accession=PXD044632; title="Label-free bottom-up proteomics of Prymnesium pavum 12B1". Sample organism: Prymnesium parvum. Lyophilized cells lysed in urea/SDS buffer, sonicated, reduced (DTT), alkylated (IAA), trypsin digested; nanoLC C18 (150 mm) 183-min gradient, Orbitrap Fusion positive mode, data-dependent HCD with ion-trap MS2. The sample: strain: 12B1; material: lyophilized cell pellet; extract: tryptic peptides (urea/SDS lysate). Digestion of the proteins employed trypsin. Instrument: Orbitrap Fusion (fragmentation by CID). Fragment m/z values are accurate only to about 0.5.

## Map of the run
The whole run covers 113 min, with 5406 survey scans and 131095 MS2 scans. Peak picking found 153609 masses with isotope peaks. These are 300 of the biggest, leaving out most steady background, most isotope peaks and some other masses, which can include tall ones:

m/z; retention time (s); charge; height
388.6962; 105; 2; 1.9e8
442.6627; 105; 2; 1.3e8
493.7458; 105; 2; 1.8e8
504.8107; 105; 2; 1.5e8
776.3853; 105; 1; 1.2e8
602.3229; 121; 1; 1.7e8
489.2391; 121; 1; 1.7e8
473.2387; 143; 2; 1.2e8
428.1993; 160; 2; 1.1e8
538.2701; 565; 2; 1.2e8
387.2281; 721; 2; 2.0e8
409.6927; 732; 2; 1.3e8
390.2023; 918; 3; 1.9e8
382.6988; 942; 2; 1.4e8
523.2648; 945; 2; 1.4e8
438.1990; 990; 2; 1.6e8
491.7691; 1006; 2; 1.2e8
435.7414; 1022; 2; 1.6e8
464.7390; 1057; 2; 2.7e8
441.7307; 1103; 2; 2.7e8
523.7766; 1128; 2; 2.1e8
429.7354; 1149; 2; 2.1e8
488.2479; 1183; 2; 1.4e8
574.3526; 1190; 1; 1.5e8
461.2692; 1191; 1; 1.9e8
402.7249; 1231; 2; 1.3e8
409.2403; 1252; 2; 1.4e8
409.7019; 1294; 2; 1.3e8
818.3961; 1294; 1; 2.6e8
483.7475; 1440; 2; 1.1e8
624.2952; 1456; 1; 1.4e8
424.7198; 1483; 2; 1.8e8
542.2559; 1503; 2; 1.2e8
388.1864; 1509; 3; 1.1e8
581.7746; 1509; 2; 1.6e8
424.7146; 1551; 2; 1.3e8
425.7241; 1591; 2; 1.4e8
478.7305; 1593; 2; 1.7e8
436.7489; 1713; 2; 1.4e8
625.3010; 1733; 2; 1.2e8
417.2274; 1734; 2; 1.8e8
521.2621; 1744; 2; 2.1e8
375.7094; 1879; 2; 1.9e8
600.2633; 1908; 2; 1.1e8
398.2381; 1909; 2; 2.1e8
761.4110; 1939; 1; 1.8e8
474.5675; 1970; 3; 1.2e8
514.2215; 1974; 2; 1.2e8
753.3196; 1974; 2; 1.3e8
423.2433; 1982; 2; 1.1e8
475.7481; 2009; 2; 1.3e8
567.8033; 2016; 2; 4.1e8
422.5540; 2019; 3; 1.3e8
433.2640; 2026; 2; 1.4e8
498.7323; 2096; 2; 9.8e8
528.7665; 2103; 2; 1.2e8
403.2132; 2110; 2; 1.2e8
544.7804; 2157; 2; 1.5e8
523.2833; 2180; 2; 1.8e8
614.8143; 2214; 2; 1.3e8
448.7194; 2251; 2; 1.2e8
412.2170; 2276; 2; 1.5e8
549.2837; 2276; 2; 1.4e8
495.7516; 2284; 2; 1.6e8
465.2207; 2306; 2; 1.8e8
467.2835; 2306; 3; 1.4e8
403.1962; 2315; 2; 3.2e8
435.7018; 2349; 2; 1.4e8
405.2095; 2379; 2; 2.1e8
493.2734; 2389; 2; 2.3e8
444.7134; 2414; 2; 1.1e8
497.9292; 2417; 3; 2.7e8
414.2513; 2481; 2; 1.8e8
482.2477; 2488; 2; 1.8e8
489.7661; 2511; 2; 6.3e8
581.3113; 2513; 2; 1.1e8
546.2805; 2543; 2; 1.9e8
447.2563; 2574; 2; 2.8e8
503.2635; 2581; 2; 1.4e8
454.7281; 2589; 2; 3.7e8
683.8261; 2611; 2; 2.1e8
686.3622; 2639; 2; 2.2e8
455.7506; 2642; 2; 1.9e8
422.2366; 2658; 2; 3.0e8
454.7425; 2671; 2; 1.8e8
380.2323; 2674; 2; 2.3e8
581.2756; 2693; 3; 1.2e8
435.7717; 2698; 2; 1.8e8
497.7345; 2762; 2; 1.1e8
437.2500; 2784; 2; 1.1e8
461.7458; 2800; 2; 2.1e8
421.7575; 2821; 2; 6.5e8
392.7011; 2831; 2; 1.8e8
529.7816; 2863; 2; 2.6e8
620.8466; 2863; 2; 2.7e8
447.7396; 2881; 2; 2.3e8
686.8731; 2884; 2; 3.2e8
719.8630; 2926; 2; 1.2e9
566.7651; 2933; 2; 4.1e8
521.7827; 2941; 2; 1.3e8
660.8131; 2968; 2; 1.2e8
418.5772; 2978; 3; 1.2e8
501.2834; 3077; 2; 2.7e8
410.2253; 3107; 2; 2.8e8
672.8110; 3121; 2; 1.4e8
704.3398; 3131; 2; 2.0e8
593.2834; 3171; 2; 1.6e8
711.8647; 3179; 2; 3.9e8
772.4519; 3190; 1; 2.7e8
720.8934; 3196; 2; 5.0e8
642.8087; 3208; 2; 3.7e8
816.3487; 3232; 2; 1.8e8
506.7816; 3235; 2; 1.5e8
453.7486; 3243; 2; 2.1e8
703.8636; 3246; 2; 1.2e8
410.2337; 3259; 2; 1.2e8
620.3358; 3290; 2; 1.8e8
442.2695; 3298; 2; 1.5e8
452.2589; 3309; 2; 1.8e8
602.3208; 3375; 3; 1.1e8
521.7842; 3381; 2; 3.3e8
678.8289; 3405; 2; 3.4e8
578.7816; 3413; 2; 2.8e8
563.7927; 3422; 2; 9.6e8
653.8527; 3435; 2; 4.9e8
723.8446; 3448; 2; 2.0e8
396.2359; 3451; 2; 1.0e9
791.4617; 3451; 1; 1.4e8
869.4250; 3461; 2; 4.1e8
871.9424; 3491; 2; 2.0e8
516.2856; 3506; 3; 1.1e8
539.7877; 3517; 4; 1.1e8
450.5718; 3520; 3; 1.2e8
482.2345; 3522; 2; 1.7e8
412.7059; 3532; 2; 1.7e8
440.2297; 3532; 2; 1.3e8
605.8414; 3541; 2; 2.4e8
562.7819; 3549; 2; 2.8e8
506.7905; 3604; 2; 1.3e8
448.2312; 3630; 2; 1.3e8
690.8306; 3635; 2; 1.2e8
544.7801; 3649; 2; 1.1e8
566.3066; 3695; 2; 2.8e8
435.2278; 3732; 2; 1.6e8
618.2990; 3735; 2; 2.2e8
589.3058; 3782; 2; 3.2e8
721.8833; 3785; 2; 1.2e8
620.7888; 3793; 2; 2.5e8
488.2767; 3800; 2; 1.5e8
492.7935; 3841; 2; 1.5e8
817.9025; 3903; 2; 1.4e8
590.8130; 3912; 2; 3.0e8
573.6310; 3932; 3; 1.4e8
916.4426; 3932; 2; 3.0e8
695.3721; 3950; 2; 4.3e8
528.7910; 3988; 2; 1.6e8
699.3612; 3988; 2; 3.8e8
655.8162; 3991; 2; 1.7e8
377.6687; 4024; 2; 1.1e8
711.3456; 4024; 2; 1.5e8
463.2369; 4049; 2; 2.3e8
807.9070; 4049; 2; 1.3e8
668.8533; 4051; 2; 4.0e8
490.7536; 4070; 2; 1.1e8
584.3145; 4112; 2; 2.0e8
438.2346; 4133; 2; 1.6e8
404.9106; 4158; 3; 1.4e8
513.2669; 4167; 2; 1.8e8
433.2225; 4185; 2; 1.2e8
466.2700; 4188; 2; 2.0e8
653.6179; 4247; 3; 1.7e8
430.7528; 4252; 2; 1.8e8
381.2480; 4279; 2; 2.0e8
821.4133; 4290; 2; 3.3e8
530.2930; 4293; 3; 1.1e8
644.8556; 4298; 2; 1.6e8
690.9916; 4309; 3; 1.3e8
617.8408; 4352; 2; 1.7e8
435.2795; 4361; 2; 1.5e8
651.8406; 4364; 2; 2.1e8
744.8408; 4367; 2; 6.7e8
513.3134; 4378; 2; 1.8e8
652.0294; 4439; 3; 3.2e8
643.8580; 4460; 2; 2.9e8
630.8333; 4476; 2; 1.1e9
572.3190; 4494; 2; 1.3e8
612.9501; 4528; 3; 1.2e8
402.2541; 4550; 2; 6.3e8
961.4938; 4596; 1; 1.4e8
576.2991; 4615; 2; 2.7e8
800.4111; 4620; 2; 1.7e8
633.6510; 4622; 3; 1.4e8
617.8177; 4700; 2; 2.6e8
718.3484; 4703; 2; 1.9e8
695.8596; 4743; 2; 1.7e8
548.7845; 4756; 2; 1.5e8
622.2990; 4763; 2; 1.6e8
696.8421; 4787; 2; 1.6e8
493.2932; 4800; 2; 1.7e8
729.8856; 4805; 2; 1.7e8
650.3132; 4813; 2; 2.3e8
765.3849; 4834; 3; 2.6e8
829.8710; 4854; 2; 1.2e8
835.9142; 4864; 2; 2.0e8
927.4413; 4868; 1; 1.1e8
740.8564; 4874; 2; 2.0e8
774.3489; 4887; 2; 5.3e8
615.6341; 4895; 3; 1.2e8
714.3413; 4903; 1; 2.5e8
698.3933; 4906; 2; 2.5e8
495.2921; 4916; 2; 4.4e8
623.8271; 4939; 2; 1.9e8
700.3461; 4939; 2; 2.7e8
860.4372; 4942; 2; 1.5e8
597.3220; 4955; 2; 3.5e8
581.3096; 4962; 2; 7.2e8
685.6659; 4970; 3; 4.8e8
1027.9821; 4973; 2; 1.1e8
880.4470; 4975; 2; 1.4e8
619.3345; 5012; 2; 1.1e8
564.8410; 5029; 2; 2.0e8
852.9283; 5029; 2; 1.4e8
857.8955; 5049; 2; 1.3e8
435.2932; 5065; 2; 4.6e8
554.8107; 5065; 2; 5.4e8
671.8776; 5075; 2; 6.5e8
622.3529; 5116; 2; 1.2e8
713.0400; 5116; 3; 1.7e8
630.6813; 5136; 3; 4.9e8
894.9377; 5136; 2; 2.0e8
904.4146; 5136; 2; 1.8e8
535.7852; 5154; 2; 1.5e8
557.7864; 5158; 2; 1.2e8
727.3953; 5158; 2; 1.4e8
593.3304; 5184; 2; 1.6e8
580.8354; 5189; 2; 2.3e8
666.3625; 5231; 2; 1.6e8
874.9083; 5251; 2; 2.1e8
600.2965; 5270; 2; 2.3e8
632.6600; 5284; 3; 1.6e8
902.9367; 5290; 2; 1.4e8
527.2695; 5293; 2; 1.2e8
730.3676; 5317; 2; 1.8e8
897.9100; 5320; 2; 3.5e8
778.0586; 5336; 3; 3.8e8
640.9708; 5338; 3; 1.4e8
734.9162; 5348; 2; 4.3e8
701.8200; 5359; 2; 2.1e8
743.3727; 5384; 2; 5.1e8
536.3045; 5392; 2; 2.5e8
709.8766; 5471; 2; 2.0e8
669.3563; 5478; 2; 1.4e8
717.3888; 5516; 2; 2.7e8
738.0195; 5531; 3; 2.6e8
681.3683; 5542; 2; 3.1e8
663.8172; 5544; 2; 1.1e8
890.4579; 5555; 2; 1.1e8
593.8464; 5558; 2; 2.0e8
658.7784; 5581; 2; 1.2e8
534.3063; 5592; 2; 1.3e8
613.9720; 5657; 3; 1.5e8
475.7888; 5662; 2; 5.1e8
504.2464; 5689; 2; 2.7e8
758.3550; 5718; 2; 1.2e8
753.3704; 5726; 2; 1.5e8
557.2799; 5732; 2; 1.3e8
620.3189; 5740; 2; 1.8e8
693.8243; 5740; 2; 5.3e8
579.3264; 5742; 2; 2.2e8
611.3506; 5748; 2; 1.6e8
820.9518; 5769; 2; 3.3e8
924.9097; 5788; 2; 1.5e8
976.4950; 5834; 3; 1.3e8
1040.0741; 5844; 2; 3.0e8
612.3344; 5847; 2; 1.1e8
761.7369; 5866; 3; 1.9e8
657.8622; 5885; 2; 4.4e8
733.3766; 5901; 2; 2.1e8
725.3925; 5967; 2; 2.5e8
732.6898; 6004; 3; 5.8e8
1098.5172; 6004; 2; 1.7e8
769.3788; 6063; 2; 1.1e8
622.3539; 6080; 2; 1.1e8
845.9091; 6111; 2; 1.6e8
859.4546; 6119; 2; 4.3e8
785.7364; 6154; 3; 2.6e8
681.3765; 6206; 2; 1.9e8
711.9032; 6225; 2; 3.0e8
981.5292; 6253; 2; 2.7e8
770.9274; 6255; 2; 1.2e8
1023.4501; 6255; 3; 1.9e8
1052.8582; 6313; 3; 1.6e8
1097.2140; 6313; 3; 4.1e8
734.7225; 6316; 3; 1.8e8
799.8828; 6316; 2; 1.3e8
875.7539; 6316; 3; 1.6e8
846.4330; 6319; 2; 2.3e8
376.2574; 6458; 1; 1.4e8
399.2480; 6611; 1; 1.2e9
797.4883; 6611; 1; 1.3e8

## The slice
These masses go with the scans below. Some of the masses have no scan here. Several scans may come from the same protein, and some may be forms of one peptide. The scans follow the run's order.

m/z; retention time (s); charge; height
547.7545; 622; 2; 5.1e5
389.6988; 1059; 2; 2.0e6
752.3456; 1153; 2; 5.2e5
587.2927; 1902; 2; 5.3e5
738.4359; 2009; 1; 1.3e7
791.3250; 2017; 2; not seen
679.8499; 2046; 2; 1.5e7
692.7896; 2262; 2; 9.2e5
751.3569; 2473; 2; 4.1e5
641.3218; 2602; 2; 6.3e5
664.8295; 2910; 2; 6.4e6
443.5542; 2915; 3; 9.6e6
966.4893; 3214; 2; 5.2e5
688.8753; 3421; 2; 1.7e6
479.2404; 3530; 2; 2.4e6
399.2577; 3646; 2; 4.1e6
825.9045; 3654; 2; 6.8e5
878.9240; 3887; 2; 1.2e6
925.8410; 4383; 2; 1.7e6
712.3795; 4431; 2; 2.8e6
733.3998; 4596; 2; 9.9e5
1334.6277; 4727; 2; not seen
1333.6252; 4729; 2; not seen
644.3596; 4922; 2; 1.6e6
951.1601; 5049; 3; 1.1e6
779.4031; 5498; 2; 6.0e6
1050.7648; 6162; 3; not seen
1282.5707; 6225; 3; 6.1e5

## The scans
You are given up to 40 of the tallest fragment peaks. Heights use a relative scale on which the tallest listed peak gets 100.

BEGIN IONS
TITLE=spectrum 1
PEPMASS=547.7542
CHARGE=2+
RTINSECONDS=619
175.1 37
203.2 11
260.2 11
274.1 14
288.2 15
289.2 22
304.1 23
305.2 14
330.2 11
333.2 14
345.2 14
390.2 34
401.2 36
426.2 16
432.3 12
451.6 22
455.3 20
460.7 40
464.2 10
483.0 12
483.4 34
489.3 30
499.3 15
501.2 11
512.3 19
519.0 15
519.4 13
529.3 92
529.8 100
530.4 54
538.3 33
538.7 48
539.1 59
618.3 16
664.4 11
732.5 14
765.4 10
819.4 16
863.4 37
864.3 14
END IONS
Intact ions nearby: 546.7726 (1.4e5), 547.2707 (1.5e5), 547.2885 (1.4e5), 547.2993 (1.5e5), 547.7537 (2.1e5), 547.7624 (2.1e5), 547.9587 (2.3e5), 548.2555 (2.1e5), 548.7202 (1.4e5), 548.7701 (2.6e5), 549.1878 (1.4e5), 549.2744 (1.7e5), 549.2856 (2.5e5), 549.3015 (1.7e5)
Potential peptides:
#1 SSTSNEVTNR (secure)
From: histidine kinase (AB1Y20_005462, A0AB34J6B6)
Interpreted peaks: 175.1 y1 or b2 | 289.2 y2 | 345.2 b4-H2O | 390.2 y3 | 460.7 y8++ | 489.3 y4 | 539.1 prec-H2O++ | 618.3 y5 | 732.5 y6 | 819.4 y7

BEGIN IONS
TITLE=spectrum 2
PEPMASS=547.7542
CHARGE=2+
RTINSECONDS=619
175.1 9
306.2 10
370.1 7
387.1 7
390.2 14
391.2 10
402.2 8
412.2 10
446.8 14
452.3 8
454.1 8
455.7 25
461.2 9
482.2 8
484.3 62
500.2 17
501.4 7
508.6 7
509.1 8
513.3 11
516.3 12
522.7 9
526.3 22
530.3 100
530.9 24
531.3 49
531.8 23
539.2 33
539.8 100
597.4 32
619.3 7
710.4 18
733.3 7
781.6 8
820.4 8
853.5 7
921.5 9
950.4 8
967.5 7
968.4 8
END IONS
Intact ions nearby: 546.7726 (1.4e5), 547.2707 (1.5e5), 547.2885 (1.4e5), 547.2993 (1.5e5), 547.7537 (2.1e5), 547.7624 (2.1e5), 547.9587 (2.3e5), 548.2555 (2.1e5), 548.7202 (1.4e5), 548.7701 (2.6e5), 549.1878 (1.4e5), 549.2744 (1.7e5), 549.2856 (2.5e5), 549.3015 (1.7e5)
Potential peptides:
#1 SSTSNEVTNR (uncertain)
#2 GSGAPSWYNR (outside chance)
The fragments do not clearly separate these candidates.
From: histidine kinase (AB1Y20_005462, A0AB34J6B6), if the peptide is right
Interpreted peaks for the leading candidate: 175.1 b2 or y1 | 390.2 y3 | 461.2 y8++ | 539.2 prec-H2O++

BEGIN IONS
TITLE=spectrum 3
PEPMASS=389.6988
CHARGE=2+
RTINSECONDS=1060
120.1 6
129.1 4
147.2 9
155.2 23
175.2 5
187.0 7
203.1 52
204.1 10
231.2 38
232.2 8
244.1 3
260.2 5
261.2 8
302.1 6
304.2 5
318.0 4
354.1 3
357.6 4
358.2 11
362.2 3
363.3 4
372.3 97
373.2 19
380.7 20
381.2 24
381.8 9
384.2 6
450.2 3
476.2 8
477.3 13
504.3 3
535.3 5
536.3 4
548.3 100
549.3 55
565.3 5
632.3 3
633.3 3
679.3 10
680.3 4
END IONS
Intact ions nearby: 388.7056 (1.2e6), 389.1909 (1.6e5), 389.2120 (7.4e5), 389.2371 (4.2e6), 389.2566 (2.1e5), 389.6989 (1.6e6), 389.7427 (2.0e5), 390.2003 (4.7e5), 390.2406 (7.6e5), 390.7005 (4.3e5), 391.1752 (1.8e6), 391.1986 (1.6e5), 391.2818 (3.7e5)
Potential peptides:
#1 VMAAMQK (secure)
From: STI1 domain-containing protein (AB1Y20_020368, A0AB34JXE8)
Interpreted peaks: 129.1 y1-H2O | 147.2 y1 | 203.1 a2 | 231.2 b2 | 302.1 b3 | 380.7 prec-H2O++ | 476.2 a5 | 477.3 y4 | 504.3 b5 | 548.3 y5 | 632.3 b6 | 679.3 y6 | 680.3 y6 isotope

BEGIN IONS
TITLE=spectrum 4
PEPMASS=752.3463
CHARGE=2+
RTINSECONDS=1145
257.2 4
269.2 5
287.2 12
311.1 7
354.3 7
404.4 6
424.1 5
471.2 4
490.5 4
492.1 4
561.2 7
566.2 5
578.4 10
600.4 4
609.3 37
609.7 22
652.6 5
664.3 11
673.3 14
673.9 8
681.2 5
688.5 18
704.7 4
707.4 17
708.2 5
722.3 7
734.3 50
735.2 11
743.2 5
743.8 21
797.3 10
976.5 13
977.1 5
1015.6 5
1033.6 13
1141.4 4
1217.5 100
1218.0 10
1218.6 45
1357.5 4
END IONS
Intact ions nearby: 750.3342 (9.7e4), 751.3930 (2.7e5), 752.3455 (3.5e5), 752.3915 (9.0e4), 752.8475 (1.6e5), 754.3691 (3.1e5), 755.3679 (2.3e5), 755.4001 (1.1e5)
Potential peptides:
#1 SAQPSGPTAGASESEK (secure)
From: C-CAP/cofactor C-like domain-containing protein (AB1Y20_022998, A0AB34JCI6)
Interpreted peaks: 269.2 b3-H2O | 287.2 b3 | 471.2 b5 | 492.1 y4 | 600.4 y13-H2O++ | 609.3 y13++ | 664.3 y14-H2O++ | 673.3 y14++ | 707.4 y7 | 708.2 b8-H2O | 797.3 b9 | 976.5 y10 | 1015.6 y11-H2O | 1033.6 y11 | 1141.4 b13 | 1217.5 y13 | 1357.5 b15

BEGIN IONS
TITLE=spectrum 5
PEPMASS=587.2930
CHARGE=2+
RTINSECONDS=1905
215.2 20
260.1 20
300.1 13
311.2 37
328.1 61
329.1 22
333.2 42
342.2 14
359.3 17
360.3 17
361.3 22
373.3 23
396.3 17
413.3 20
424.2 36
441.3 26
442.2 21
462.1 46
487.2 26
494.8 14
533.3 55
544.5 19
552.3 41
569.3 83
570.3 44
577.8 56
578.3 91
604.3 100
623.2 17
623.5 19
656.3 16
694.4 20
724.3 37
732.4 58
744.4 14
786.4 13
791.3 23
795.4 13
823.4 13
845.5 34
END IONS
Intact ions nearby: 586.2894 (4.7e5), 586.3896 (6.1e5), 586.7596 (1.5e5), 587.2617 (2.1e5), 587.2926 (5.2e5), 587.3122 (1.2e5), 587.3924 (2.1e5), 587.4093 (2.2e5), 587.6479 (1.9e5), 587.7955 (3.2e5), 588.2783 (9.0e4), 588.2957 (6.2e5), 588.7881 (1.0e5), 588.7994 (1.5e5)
Potential peptides:
#1 EAQLQAAESAR (secure)
From: Bicarbonate transporter-like transmembrane domain-containing protein (AB1Y20_014440, A0AB34IDP2)
Interpreted peaks: 311.2 b3-H2O | 329.1 b3 | 333.2 y3 | 424.2 b4-H2O | 442.2 b4 | 462.1 y4 | 487.2 y9++ | 533.3 y5 | 552.3 b5-H2O | 578.3 prec-H2O++ | 604.3 y6 | 694.4 b7-H2O | 732.4 y7 | 823.4 b8-H2O | 845.5 y8

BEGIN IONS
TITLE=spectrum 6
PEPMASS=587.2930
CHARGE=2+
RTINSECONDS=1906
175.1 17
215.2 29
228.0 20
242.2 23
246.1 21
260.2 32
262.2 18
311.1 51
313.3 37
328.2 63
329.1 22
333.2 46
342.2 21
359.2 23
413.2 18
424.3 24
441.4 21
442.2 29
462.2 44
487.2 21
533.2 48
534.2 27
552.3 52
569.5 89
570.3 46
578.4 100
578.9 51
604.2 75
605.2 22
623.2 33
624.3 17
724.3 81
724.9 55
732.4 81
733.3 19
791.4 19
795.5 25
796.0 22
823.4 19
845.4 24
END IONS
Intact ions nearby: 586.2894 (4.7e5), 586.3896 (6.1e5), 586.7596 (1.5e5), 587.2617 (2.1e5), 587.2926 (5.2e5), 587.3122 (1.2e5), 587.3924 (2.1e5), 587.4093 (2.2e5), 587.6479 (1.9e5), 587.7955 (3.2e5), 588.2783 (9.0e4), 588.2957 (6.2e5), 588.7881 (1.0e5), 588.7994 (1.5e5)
The same precursor as scan 5 and at about the same time. Shared peaks include scan 5's b4, y3, y4, y5, y6, y7, y8 and y9++.
Potential peptides:
#1 EAQLQAAESAR (secure)
From: Bicarbonate transporter-like transmembrane domain-containing protein (AB1Y20_014440, A0AB34IDP2)
Interpreted peaks: 175.1 y1 | 228.0 y2-H2O | 246.1 y2 | 311.1 b3-H2O | 329.1 b3 | 333.2 y3 | 424.3 b4-H2O | 442.2 b4 | 462.2 y4 | 487.2 y9++ | 533.2 y5 | 552.3 b5-H2O | 578.4 prec-H2O++ | 604.2 y6 | 605.2 y6 isotope | 732.4 y7 | 733.3 y7 isotope | 823.4 b8-H2O | 845.4 y8

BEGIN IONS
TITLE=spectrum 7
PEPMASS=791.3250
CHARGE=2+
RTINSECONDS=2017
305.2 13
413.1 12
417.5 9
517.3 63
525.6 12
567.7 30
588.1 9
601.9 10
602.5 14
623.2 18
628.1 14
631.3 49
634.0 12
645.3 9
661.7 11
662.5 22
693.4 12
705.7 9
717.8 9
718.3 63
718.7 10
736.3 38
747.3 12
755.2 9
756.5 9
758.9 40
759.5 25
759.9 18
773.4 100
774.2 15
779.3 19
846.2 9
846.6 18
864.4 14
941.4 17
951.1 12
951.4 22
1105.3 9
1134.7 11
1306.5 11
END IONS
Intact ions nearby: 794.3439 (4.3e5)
Potential peptides:
#1 DC(+57.02)EM(+15.99)ALQSNPDSAK (secure)
From: STI1 domain-containing protein (AB1Y20_020368, A0AB34JXE8)
Interpreted peaks: 305.2 y3 | 517.3 y5 | 623.2 b5 | 631.3 y6 | 718.3 y7 | 736.3 b6 | 864.4 b7 | 951.4 b8 | 1306.5 y12

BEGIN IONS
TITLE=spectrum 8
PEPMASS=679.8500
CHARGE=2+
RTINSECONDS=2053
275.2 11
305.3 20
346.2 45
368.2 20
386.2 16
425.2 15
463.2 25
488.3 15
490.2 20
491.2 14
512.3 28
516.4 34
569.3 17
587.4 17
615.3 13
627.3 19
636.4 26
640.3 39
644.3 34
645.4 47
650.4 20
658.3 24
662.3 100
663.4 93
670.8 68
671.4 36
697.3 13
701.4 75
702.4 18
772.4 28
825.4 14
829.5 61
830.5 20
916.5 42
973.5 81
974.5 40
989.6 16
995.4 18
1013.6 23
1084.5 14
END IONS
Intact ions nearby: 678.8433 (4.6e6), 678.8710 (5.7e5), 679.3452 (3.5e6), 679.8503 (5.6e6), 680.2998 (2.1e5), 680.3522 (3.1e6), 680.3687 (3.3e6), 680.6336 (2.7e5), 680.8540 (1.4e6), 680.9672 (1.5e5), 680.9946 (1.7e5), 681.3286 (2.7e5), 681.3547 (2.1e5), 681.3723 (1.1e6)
Potential peptides:
#1 AGGSLGSGAGGAGIAQK (secure)
From: Uncharacterized protein (AB1Y20_016148, A0AB34K2S2)
Interpreted peaks: 275.2 y2 | 346.2 y3 | 368.2 b5-H2O | 386.2 b5 | 425.2 b6-H2O | 512.3 b7-H2O | 516.4 y5 | 569.3 b8-H2O | 627.3 y7-NH3 | 644.3 y7 or y16++ | 658.3 b9 | 670.8 prec-H2O++ | 697.3 b10-H2O | 701.4 y8 | 702.4 y8 isotope | 772.4 y9 or b11 | 825.4 b12-H2O | 829.5 y10 | 830.5 y10 isotope | 916.5 y11 | 973.5 y12 | 974.5 y12 isotope | 1013.6 b14 | 1084.5 b15

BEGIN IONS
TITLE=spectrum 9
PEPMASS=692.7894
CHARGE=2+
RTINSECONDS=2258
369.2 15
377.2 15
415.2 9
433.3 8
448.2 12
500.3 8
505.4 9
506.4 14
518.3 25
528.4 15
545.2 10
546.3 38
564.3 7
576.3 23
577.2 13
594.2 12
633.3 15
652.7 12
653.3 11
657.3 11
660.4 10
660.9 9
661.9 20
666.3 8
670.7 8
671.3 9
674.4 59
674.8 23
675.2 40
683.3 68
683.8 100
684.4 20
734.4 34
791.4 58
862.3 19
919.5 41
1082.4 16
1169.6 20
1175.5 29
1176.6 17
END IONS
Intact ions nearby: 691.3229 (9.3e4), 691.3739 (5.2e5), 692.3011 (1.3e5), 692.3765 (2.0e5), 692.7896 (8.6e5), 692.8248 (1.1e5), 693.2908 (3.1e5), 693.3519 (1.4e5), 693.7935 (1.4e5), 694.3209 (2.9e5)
Potential peptides:
#1 TNSYGAGPMESDR (secure)
From: RRM domain-containing protein (AB1Y20_020660, A0AB34JY25)
Interpreted peaks: 377.2 y3 | 448.2 b4-H2O | 505.4 b5-H2O | 506.4 y4 or b5-NH3 | 576.3 b6-H2O | 594.2 b6 | 633.3 b7-H2O | 683.8 prec-H2O++ | 734.4 y6 | 791.4 y7 | 919.5 y9 | 1082.4 y10 | 1169.6 y11

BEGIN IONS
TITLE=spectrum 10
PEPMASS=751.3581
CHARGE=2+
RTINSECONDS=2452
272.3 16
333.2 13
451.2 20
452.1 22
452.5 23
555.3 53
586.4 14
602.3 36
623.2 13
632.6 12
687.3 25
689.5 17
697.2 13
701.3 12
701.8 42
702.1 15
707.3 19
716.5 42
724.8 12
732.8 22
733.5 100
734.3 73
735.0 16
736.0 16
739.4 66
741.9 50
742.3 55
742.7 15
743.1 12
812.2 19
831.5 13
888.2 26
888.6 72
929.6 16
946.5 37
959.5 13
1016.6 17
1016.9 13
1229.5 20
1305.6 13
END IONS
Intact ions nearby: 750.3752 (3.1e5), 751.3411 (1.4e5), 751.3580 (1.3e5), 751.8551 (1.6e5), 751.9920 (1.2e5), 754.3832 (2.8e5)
Potential peptides:
#1 VPTSTGAPIDDDSAR (probable)
From: Kinesin motor domain-containing protein (AB1Y20_003997, A0AB34J6L1)
Interpreted peaks: 333.2 y3 | 586.4 a7 | 701.8 y14++ | 742.3 prec-H2O++ | 888.6 y8 | 959.5 y9 | 1016.6 y10 | 1305.6 y13

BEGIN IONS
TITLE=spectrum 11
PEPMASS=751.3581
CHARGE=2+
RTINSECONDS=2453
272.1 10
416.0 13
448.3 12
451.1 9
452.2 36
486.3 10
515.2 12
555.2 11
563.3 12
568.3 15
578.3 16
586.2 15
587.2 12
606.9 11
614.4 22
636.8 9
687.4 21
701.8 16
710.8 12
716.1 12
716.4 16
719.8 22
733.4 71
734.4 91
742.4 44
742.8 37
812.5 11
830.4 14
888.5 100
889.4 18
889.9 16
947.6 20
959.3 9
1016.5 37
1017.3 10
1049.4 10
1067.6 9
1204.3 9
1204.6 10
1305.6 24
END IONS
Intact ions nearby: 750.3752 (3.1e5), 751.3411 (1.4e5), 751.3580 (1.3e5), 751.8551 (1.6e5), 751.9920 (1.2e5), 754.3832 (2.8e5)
Same precursor as scan 10 and at about the same time. The peaks in common include that scan's y8, y10 and y13.
Potential peptides:
#1 VPTSTGAPIDDDSAR (secure)
From: Kinesin motor domain-containing protein (AB1Y20_003997, A0AB34J6L1)
Interpreted peaks: 448.3 y4 | 486.3 b5 | 563.3 y5 | 614.4 b7 | 742.4 prec-H2O++ | 888.5 y8 | 889.4 y8 isotope | 1016.5 y10 | 1017.3 y10 isotope | 1204.6 y12 | 1305.6 y13

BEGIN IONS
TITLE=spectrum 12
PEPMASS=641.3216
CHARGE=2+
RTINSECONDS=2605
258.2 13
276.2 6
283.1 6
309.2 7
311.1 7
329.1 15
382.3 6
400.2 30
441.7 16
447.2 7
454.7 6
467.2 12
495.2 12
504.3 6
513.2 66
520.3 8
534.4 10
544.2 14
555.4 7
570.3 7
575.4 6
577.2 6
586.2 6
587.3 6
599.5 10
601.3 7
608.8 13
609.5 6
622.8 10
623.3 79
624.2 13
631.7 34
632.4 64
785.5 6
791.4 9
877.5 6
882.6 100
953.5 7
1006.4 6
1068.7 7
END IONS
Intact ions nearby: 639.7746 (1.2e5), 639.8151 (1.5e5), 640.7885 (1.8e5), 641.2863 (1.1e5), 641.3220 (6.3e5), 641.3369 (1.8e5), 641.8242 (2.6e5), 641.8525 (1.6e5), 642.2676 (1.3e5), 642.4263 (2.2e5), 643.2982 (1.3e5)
Potential peptides:
#1 AAADAPPLAAEER (secure)
From: G-patch domain-containing protein (AB1Y20_010088, A0AB34K5U5)
Interpreted peaks: 311.1 b4-H2O | 329.1 b4 | 382.3 b5-H2O | 400.2 b5 | 441.7 y8++ | 504.3 y4 | 570.3 y11++ | 575.4 y5 | 632.4 prec-H2O++ | 785.5 y7 | 882.6 y8 | 953.5 y9 | 1068.7 y10

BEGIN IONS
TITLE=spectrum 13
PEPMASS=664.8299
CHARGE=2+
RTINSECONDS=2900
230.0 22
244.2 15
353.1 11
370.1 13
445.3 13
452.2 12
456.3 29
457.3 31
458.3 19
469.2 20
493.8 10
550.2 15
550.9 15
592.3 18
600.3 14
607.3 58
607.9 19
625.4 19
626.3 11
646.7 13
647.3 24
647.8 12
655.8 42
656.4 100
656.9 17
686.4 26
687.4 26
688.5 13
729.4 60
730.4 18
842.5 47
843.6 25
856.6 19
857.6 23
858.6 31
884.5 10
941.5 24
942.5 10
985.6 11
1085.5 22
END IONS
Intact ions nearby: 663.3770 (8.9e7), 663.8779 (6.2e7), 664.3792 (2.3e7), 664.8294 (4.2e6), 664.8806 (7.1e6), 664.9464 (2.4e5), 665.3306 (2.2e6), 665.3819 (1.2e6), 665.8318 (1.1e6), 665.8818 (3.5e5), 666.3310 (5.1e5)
Potential peptides:
#1 DNGTVIHFSNPK (secure)
From: Nascent polypeptide-associated complex subunit beta (AB1Y20_018487, A0AB34JNY7)
Interpreted peaks: 230.0 b2 | 244.2 y2 | 370.1 b4-H2O | 445.3 y4 | 469.2 b5-H2O | 550.2 y10++ | 592.3 y5 | 600.3 b6 | 607.3 y11++ | 655.8 prec-H2O++ | 729.4 y6 | 730.4 y6 isotope | 842.5 y7 | 843.6 y7 isotope | 884.5 b8 | 941.5 y8 | 942.5 y8 isotope | 1085.5 b10

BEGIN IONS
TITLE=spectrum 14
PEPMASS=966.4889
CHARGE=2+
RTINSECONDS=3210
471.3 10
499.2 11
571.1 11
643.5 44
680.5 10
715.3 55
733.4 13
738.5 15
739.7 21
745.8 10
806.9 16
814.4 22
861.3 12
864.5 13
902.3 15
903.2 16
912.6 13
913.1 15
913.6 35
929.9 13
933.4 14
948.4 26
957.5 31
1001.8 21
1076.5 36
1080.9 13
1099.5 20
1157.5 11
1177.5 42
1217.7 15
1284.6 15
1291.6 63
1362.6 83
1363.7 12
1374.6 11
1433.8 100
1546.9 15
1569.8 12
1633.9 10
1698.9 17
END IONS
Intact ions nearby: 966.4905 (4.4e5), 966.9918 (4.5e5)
Potential peptides:
#1 VQASIAANTYVVSGHAESK (secure)
From: Nascent polypeptide-associated complex subunit beta (AB1Y20_018487, A0AB34JNY7)
Interpreted peaks: 471.3 a5 | 499.2 b5 | 571.1 y5 | 715.3 y7 | 738.5 b8-NH3 | 814.4 y8 | 913.6 y9 | 957.5 prec-H2O++ | 1076.5 y10 | 1177.5 y11 | 1217.7 b12 | 1291.6 y12 | 1362.6 y13 | 1363.7 y13 isotope | 1433.8 y14 | 1546.9 y15 | 1569.8 b16 | 1633.9 y16 | 1698.9 b17

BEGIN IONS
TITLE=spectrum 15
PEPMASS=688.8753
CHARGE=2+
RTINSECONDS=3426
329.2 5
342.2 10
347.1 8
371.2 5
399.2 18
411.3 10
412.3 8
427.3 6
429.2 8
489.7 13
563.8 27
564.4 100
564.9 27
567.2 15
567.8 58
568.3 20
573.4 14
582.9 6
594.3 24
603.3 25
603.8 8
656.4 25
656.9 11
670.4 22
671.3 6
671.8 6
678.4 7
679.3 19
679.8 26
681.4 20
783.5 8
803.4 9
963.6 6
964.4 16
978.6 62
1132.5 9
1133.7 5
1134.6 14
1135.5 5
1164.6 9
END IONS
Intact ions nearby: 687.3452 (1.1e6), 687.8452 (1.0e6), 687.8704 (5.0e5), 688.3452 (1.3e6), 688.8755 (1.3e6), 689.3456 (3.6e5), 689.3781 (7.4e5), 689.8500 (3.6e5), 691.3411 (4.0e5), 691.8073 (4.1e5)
Potential peptides:
#1 LVGEPTVSPPGPAR (probable)
From: Uncharacterized protein (AB1Y20_014618, A0AB34IEV4)
Interpreted peaks: 371.2 a4 | 399.2 b4 | 489.7 y10++ | 582.9 y12++ | 594.3 y6 | 678.4 b7-H2O | 679.8 prec-H2O++ | 681.4 y7 | 783.5 b8 | 978.6 y10 | 1164.6 y12

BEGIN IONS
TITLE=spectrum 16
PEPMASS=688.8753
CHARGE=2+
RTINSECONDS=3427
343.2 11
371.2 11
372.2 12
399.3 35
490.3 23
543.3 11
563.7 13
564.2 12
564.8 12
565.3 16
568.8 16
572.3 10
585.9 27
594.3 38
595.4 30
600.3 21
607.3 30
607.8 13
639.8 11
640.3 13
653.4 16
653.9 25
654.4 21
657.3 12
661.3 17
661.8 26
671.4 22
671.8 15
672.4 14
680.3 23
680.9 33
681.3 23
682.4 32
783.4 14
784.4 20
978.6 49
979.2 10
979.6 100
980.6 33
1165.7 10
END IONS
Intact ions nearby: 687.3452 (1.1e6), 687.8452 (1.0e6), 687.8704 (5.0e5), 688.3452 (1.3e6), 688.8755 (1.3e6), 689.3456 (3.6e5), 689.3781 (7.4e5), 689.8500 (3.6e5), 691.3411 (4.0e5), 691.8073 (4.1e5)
The same precursor as scan 15 and at about the same time. The peaks in common include that scan's b4, b8, y6, y7 and y10.
Potential peptides:
#1 LVGEPTVSPPGPAR (probable)
From: Uncharacterized protein (AB1Y20_014618, A0AB34IEV4)
Interpreted peaks: 343.2 y3 | 371.2 a4 | 399.3 b4 | 594.3 y6 | 680.9 prec-NH3++ | 681.3 y7 | 783.4 b8 | 978.6 y10

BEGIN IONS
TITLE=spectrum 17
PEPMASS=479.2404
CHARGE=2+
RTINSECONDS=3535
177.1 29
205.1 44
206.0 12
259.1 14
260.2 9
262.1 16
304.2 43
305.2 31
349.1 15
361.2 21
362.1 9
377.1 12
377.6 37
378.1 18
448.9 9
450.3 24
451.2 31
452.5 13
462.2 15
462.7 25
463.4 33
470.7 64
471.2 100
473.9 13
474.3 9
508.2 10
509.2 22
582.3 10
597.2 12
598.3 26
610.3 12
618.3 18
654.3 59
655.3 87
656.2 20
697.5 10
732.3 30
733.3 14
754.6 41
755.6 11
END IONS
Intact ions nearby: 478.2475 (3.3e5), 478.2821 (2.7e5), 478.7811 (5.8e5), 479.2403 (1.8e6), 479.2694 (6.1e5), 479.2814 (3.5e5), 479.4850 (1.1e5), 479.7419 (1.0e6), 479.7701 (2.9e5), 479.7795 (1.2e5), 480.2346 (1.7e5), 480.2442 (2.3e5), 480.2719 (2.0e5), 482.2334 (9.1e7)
Potential peptides:
#1 GFVGFTSSR (secure)
From: RRM domain-containing protein (AB1Y20_020660, A0AB34JY25)
Interpreted peaks: 177.1 a2 | 205.1 b2 | 262.1 y2 | 304.2 b3 | 349.1 y3 | 361.2 b4 | 450.3 y4 | 451.2 y8++ | 470.7 prec-H2O++ | 508.2 b5 | 597.2 y5 | 654.3 y6

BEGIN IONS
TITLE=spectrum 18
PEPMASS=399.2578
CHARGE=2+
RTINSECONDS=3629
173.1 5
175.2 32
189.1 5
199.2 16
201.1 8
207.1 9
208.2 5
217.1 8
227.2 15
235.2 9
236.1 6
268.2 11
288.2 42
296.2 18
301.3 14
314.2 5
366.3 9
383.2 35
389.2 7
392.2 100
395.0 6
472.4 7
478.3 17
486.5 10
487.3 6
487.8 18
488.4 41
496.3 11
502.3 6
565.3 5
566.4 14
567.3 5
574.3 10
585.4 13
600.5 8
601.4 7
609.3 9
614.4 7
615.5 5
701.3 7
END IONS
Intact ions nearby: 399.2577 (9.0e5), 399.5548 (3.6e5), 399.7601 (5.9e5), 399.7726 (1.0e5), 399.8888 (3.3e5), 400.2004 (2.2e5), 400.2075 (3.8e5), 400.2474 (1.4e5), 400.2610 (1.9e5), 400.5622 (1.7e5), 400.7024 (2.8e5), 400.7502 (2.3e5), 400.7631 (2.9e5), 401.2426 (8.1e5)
Potential peptides: no reliable match

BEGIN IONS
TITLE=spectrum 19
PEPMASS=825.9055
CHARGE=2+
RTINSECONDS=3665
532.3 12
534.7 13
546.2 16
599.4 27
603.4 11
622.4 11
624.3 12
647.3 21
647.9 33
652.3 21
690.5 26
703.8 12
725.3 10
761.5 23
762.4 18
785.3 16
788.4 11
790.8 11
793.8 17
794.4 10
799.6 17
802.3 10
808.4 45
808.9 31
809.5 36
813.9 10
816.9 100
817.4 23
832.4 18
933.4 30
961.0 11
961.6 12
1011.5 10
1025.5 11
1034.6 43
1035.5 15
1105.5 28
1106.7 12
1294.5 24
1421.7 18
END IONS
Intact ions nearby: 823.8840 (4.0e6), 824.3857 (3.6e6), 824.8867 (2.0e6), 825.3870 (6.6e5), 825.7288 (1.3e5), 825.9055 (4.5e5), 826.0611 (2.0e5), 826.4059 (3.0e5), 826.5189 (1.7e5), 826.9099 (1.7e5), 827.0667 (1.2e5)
Potential peptides:
#1 TQMNAATTAASAATAAAK (secure)
From: Kinesin motor domain-containing protein (AB1Y20_003997, A0AB34J6L1)
Interpreted peaks: 532.3 y6 | 546.2 b5 | 599.4 b6-H2O | 603.4 y7 | 761.5 y9 | 802.3 b8-NH3 | 816.9 prec-H2O++ | 832.4 y10 | 933.4 y11 | 1034.6 y12 | 1035.5 y12 isotope | 1105.5 y13 | 1421.7 y16

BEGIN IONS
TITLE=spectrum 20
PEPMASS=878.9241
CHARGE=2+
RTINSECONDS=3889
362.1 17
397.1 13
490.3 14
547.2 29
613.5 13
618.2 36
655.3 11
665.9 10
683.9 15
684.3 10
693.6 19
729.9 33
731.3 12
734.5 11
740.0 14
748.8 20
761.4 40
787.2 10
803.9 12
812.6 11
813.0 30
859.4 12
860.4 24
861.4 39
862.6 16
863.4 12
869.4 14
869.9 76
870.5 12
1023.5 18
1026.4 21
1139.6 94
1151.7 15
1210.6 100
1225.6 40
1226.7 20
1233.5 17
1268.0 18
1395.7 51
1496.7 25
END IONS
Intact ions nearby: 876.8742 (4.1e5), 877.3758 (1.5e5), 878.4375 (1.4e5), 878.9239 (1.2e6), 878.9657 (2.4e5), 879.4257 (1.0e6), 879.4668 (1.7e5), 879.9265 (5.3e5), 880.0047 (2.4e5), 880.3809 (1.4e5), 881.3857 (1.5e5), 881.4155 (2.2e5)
Potential peptides: no reliable match

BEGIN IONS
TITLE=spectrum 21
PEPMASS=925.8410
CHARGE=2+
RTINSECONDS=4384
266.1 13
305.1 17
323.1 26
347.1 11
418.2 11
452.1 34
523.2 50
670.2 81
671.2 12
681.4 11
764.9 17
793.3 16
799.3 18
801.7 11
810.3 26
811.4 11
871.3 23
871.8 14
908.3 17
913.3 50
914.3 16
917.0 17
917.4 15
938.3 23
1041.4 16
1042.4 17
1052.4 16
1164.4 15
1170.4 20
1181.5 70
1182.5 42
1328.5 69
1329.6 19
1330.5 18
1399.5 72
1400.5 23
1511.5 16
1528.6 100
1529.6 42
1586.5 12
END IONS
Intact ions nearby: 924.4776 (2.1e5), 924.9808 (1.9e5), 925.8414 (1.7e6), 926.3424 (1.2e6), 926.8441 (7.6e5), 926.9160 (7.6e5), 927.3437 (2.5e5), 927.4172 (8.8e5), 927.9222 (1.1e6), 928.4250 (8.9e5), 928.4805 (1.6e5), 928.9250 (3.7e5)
Potential peptides:
#1 LYDEC(+57.02)EQNEFAEGC(+57.02)S (secure)
From: Uncharacterized protein (AB1Y20_016148, A0AB34K2S2)
Interpreted peaks: 266.1 y2 | 305.1 y3-H2O | 323.1 y3 | 452.1 y4 | 523.2 y5 | 670.2 y6 | 671.2 y6 isotope | 681.4 b5 | 799.3 y7 | 810.3 b6 | 811.4 b6 isotope | 913.3 y8 | 914.3 y8 isotope | 917.0 prec-H2O++ | 938.3 b7 | 1041.4 y9 | 1052.4 b8 | 1164.4 b9-NH3 | 1170.4 y10 | 1181.5 b9 | 1182.5 b9 isotope | 1328.5 b10 | 1329.6 b10 isotope | 1330.5 y11 | 1399.5 b11 | 1400.5 b11 isotope | 1511.5 b12-NH3 | 1528.6 b12 | 1529.6 b12 isotope

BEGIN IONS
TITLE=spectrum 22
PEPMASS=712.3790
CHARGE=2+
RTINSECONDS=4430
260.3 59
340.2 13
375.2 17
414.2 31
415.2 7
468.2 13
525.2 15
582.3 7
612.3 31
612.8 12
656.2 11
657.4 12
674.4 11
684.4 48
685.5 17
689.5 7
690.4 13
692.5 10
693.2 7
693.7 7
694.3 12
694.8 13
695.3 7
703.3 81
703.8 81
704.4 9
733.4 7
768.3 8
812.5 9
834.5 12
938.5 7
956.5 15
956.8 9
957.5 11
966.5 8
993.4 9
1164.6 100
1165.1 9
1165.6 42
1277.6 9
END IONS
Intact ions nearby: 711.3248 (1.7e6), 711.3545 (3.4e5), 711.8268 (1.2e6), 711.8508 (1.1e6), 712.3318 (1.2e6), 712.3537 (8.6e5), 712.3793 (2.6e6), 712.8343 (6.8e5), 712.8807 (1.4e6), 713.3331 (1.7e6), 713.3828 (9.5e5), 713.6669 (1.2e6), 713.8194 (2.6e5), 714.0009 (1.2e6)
Potential peptides:
#1 C(+39.99)PVQGSKPLVDLK (favoured)
From: Uncharacterized protein (AB1Y20_016148, A0AB34K2S2), if the peptide is right
Interpreted peaks: 260.3 y2 | 340.2 b3 | 375.2 y3 | 468.2 b4 | 525.2 b5 | 612.3 b6 | 684.4 y6 | 685.5 y6 isotope | 703.3 prec-H2O++ | 812.5 y7 | 938.5 y9-H2O | 956.5 y9 | 1164.6 b11 | 1277.6 b12

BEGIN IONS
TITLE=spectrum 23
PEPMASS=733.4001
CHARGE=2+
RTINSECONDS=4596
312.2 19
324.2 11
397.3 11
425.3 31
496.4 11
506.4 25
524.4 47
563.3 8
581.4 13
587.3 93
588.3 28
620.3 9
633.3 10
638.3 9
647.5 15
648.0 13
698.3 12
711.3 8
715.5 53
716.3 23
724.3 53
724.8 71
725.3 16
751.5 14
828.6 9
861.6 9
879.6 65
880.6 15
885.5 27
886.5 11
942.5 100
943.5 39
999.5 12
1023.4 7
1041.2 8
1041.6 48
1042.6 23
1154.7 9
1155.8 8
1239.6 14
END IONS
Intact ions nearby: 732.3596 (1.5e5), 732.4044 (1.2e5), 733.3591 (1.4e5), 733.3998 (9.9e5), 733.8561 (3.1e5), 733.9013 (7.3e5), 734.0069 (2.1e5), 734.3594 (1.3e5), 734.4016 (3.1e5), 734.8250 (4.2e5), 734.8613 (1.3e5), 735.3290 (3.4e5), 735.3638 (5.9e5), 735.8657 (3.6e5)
Potential peptides:
#1 TPLLVGGLQPGEER (secure)
From: Bms1-type G domain-containing protein (AB1Y20_017204, A0AB34I7B0)
Interpreted peaks: 312.2 b3 | 397.3 a4 | 425.3 b4 | 496.4 a5 | 506.4 b5-H2O | 524.4 b5 | 563.3 b6-H2O | 581.4 b6 | 587.3 y5 | 588.3 y5 isotope | 638.3 b7 | 698.3 y6-NH3 | 715.5 y6 | 716.3 y6 isotope | 724.8 prec-H2O++ | 751.5 b8 | 828.6 y7 | 861.6 b9-H2O | 879.6 b9 | 880.6 b9 isotope | 885.5 y8 | 886.5 y8 isotope | 942.5 y9 | 943.5 y9 isotope | 1023.4 y10-H2O | 1041.6 y10 | 1042.6 y10 isotope | 1154.7 y11 | 1155.8 y11 isotope

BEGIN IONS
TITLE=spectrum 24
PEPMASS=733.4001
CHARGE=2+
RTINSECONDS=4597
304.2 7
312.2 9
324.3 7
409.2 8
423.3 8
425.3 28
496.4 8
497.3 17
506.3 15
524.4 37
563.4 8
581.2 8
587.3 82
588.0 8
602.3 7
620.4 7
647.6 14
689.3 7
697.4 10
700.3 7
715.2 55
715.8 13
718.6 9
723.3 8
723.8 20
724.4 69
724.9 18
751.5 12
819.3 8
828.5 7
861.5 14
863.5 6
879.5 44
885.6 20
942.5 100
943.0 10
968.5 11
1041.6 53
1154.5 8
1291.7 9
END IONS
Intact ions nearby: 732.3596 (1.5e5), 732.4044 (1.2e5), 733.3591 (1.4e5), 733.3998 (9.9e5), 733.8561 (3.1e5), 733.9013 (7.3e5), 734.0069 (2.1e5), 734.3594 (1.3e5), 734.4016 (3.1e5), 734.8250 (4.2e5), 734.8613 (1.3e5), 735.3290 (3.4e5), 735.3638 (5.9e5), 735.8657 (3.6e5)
Same precursor as scan 23 and at about the same time. Recurring here: that scan's b9, y5, y6, y7, y8, y9, y10 and y11.
Potential peptides:
#1 TPLLVGGLQPGEER (secure)
From: Bms1-type G domain-containing protein (AB1Y20_017204, A0AB34I7B0)
Interpreted peaks: 304.2 y2 | 312.2 b3 | 425.3 b4 | 496.4 a5 | 506.3 b5-H2O | 524.4 b5 | 563.4 b6-H2O | 587.3 y5 | 620.4 b7-H2O | 697.4 y6-H2O | 715.2 y6 | 724.4 prec-H2O++ | 751.5 b8 | 828.5 y7 | 861.5 b9-H2O | 879.5 b9 | 885.6 y8 | 942.5 y9 | 1041.6 y10 | 1154.5 y11 | 1291.7 b13

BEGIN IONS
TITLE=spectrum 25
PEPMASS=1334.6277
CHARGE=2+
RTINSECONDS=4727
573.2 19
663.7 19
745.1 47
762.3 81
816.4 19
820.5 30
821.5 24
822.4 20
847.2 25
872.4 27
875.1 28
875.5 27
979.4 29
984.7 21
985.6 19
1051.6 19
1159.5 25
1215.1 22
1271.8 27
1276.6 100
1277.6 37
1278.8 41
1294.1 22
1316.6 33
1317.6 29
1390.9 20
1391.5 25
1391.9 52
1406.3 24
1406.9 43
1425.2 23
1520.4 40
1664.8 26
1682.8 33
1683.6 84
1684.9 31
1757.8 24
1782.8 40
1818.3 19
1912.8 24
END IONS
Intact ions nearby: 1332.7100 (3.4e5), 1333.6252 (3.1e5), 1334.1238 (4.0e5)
Potential peptides:
#1 GALATQTLEVYN(+0.98)EPEASAGGASSSAER with an M+1 precursor (outside chance)
#2 GALATQTLEVYNEPEASAGGASSSAER with an M+2 precursor (outside chance)
Deamidation and a 13C precursor both add about 1 Da.
From: Uncharacterized protein (AB1Y20_014618, A0AB34IEV4), if the peptide is right
Interpreted peaks for the leading candidate: 979.4 y11 | 984.7 b10 | 1276.6 y14 | 1277.6 y14 isotope | 1391.9 b13 | 1520.4 y16 | 1683.6 y17 | 1757.8 b17-H2O | 1782.8 y18

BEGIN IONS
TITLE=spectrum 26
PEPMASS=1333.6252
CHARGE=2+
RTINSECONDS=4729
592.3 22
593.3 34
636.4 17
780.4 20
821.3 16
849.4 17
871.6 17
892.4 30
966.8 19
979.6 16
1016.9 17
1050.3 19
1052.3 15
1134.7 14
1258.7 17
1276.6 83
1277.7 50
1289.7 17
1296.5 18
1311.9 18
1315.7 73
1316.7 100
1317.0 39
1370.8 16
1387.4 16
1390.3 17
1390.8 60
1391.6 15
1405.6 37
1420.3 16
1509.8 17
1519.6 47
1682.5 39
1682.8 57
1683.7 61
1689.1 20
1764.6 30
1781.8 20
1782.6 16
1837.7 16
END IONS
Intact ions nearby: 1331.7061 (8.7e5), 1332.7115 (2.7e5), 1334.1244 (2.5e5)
Potential peptides:
#1 GALATQTLEVYNEPEASAGGASSSAER (probable)
From: Uncharacterized protein (AB1Y20_014618, A0AB34IEV4)
Interpreted peaks: 636.4 y6 | 821.3 y9 | 892.4 y10 | 979.6 y11 | 1050.3 y12 | 1258.7 y14-H2O | 1276.6 y14 | 1277.7 y14 isotope | 1390.8 b13 | 1391.6 b13 isotope | 1405.6 y15 | 1519.6 y16 | 1682.8 y17 | 1683.7 y17 isotope | 1781.8 y18 | 1782.6 y18 isotope

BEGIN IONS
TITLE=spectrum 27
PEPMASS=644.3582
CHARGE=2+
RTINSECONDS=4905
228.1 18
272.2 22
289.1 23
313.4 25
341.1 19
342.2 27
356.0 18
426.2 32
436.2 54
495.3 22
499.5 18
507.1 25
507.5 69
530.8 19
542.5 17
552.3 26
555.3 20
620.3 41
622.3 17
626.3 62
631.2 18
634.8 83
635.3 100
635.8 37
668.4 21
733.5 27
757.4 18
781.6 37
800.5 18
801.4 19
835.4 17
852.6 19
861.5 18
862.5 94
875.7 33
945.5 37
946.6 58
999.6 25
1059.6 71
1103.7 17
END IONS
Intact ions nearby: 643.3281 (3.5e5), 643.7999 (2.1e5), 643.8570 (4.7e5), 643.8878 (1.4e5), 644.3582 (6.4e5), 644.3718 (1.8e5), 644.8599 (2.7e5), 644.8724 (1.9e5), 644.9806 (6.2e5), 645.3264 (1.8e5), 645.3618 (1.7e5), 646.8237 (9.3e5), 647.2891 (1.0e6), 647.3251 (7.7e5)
Potential peptides:
#1 ALNQQLLAFNR (secure)
From: Kinesin motor domain-containing protein (AB1Y20_003997, A0AB34J6L1)
Interpreted peaks: 272.2 y2-NH3 | 289.1 y2 | 436.2 y3 | 495.3 y8++ | 507.5 y4 | 552.3 y9++ | 555.3 b5 | 620.3 y5 | 635.3 prec-H2O++ | 668.4 b6 | 733.5 y6 | 781.6 b7 | 835.4 b8-NH3 | 852.6 b8 | 861.5 y7 | 999.6 b9 | 1103.7 y9

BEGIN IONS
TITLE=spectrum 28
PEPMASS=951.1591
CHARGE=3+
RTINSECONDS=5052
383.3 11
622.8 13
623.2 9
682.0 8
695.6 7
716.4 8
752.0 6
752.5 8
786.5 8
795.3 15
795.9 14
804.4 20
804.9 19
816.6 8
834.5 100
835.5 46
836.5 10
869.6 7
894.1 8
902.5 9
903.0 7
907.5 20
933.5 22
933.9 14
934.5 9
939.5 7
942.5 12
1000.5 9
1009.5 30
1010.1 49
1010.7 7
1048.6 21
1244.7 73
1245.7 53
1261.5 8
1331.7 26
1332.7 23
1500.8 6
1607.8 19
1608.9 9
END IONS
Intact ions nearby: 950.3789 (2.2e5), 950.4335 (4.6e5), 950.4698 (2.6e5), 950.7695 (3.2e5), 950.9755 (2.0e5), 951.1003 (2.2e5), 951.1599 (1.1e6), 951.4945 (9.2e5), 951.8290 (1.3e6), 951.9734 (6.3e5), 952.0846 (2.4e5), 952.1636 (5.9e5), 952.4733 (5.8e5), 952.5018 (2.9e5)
Potential peptides:
#1 SSTPAIRPEPAAALSASPVDVPSTSLSSR (probable)
From: Uncharacterized protein (AB1Y20_011355, A0AB34IQB1)
Interpreted peaks: 622.8 y12++ | 682.0 b14++ | 695.6 b7-H2O | 716.4 b15-H2O++ | 752.0 b16-H2O++ | 795.9 b17-H2O++ or b17-NH3++ | 804.4 b17++ | 834.5 y8 | 835.5 y8 isotope | 902.5 b19++ | 933.5 y9 | 939.5 b9 | 1000.5 b21-H2O++ | 1009.5 b21++ | 1048.6 y10 | 1244.7 y12 | 1245.7 y12 isotope | 1331.7 y13 | 1332.7 y13 isotope | 1607.8 b17 | 1608.9 b17 isotope

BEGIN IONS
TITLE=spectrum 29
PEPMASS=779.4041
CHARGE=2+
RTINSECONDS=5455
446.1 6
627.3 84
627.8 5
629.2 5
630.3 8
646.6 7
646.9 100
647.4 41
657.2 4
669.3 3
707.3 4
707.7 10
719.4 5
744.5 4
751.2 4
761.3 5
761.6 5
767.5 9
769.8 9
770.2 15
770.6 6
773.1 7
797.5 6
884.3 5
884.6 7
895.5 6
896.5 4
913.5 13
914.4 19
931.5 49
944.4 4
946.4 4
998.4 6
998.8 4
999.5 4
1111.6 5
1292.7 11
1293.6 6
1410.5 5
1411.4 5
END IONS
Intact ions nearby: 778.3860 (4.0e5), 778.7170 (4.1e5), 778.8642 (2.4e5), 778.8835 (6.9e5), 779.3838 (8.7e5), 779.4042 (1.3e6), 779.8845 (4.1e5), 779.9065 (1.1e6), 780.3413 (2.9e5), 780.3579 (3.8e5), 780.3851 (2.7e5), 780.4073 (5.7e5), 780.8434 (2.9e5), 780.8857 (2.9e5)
Potential peptides: no confident match

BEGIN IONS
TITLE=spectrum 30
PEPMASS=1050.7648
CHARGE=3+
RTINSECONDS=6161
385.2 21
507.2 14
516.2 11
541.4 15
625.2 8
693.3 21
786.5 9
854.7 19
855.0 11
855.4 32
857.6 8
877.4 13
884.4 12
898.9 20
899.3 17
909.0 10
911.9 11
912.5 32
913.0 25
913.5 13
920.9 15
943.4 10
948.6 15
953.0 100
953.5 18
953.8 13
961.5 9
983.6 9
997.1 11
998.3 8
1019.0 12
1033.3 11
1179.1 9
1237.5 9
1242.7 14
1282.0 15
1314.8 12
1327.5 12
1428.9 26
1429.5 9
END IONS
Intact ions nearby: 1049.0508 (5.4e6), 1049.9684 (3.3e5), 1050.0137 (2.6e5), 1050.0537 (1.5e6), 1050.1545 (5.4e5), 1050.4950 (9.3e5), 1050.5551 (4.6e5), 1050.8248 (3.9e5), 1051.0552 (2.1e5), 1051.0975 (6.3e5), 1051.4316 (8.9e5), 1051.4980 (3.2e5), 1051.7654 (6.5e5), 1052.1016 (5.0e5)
Potential peptides: unassigned

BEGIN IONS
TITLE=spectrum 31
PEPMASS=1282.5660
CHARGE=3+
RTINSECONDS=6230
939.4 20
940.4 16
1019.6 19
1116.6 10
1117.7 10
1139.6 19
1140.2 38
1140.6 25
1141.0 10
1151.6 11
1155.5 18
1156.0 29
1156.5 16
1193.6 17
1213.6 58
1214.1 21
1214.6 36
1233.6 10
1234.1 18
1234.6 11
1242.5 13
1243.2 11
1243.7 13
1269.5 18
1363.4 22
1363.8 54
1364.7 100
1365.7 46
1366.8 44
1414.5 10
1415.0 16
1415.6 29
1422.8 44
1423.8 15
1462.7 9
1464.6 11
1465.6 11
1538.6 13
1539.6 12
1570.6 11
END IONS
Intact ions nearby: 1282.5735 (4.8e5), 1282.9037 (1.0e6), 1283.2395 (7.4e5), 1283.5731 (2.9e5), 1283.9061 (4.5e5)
Potential peptides:
#1 KLAETFQSGGPPPPGTGGDDDDEDVPDLVDNFEEASK (probable)
From: Nascent polypeptide-associated complex subunit beta (AB1Y20_018487, A0AB34JNY7)
Interpreted peaks: 939.4 y8 | 1019.6 b10 | 1116.6 b11 | 1151.6 y10 | 1213.6 b12 | 1242.5 b25++ | 1363.8 y12 | 1414.5 y27++ | 1462.7 y13 | 1464.6 b15 | 1465.6 b15 isotope

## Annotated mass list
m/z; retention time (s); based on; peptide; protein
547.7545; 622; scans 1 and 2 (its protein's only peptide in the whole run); SSTSNEVTNR; histidine kinase (A0AB34J6B6) (rests on one peptide)
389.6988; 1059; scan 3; VMAAMQK; STI1 domain-containing protein (A0AB34JXE8)
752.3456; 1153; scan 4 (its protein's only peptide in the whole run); SAQPSGPTAGASESEK; C-CAP/cofactor C-like domain-containing protein (A0AB34JCI6) (rests on one peptide)
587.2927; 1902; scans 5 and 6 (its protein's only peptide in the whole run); EAQLQAAESAR; Bicarbonate transporter-like transmembrane domain-containing protein (A0AB34IDP2) (rests on one peptide)
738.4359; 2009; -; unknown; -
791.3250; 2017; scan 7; DC(+57.02)EM(+15.99)ALQSNPDSAK; STI1 domain-containing protein (A0AB34JXE8)
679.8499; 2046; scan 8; AGGSLGSGAGGAGIAQK; Uncharacterized protein (A0AB34K2S2)
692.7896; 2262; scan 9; TNSYGAGPMESDR; RRM domain-containing protein (A0AB34JY25)
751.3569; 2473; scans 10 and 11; VPTSTGAPIDDDSAR; Kinesin motor domain-containing protein (A0AB34J6L1)
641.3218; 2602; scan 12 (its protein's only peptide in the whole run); AAADAPPLAAEER; G-patch domain-containing protein (A0AB34K5U5) (rests on one peptide)
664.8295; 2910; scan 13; DNGTVIHFSNPK; Nascent polypeptide-associated complex subunit beta (A0AB34JNY7)
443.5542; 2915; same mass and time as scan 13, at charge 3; DNGTVIHFSNPK; Nascent polypeptide-associated complex subunit beta (A0AB34JNY7)
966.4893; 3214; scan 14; VQASIAANTYVVSGHAESK; Nascent polypeptide-associated complex subunit beta (A0AB34JNY7)
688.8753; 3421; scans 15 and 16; LVGEPTVSPPGPAR; Uncharacterized protein (A0AB34IEV4)
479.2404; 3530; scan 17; GFVGFTSSR; RRM domain-containing protein (A0AB34JY25)
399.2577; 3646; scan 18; unknown; -
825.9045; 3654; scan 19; TQMNAATTAASAATAAAK; Kinesin motor domain-containing protein (A0AB34J6L1)
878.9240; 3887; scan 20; unknown; -
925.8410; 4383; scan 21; LYDEC(+57.02)EQNEFAEGC(+57.02)S; Uncharacterized protein (A0AB34K2S2)
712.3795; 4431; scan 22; C(+39.99)PVQGSKPLVDLK (uncertain); Uncharacterized protein (A0AB34K2S2), if the peptide is right
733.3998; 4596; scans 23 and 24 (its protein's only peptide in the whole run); TPLLVGGLQPGEER; Bms1-type G domain-containing protein (A0AB34I7B0) (rests on one peptide)
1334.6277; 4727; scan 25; GALATQTLEVYN(+0.98)EPEASAGGASSSAER with an M+1 precursor (only a guess); Uncharacterized protein (A0AB34IEV4), if the peptide is right
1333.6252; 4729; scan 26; GALATQTLEVYNEPEASAGGASSSAER; Uncharacterized protein (A0AB34IEV4)
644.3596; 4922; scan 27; ALNQQLLAFNR; Kinesin motor domain-containing protein (A0AB34J6L1)
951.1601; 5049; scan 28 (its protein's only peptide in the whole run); SSTPAIRPEPAAALSASPVDVPSTSLSSR; Uncharacterized protein (A0AB34IQB1) (rests on one peptide)
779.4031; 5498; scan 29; unknown; -
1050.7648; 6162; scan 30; unknown; -
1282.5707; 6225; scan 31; KLAETFQSGGPPPPGTGGDDDDEDVPDLVDNFEEASK; Nascent polypeptide-associated complex subunit beta (A0AB34JNY7)

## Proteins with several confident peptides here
- Scans 3 and 7: 2 peptides of STI1 domain-containing protein (AB1Y20_020368, A0AB34JXE8). These scans cover residues 194-207 and 356-362 of its 437 residues.
- Scans 8 and 21: 2 peptides of Uncharacterized protein (AB1Y20_016148, A0AB34K2S2). These scans cover residues 74-90 and 200-214 of its 214 residues. Scan 22 may belong here too.
- Scans 9 and 17: 2 peptides of RRM domain-containing protein (AB1Y20_020660, A0AB34JY25). These scans cover residues 68-76 and 150-162 of its 370 residues.
- Scans 10, 11, 19 and 27: 3 peptides of Kinesin motor domain-containing protein (AB1Y20_003997, A0AB34J6L1). These scans cover residues 286-296, 588-602 and 623-640 of its 1131 residues.
- Scans 13, 14 and 31: 3 peptides of Nascent polypeptide-associated complex subunit beta (AB1Y20_018487, A0AB34JNY7). These scans cover residues 62-92 and 115-151 of its 151 residues.
- Scans 15, 16 and 26: 2 peptides of Uncharacterized protein (AB1Y20_014618, A0AB34IEV4). These scans cover residues 130-170 of its 261 residues. Scan 25 may belong here too.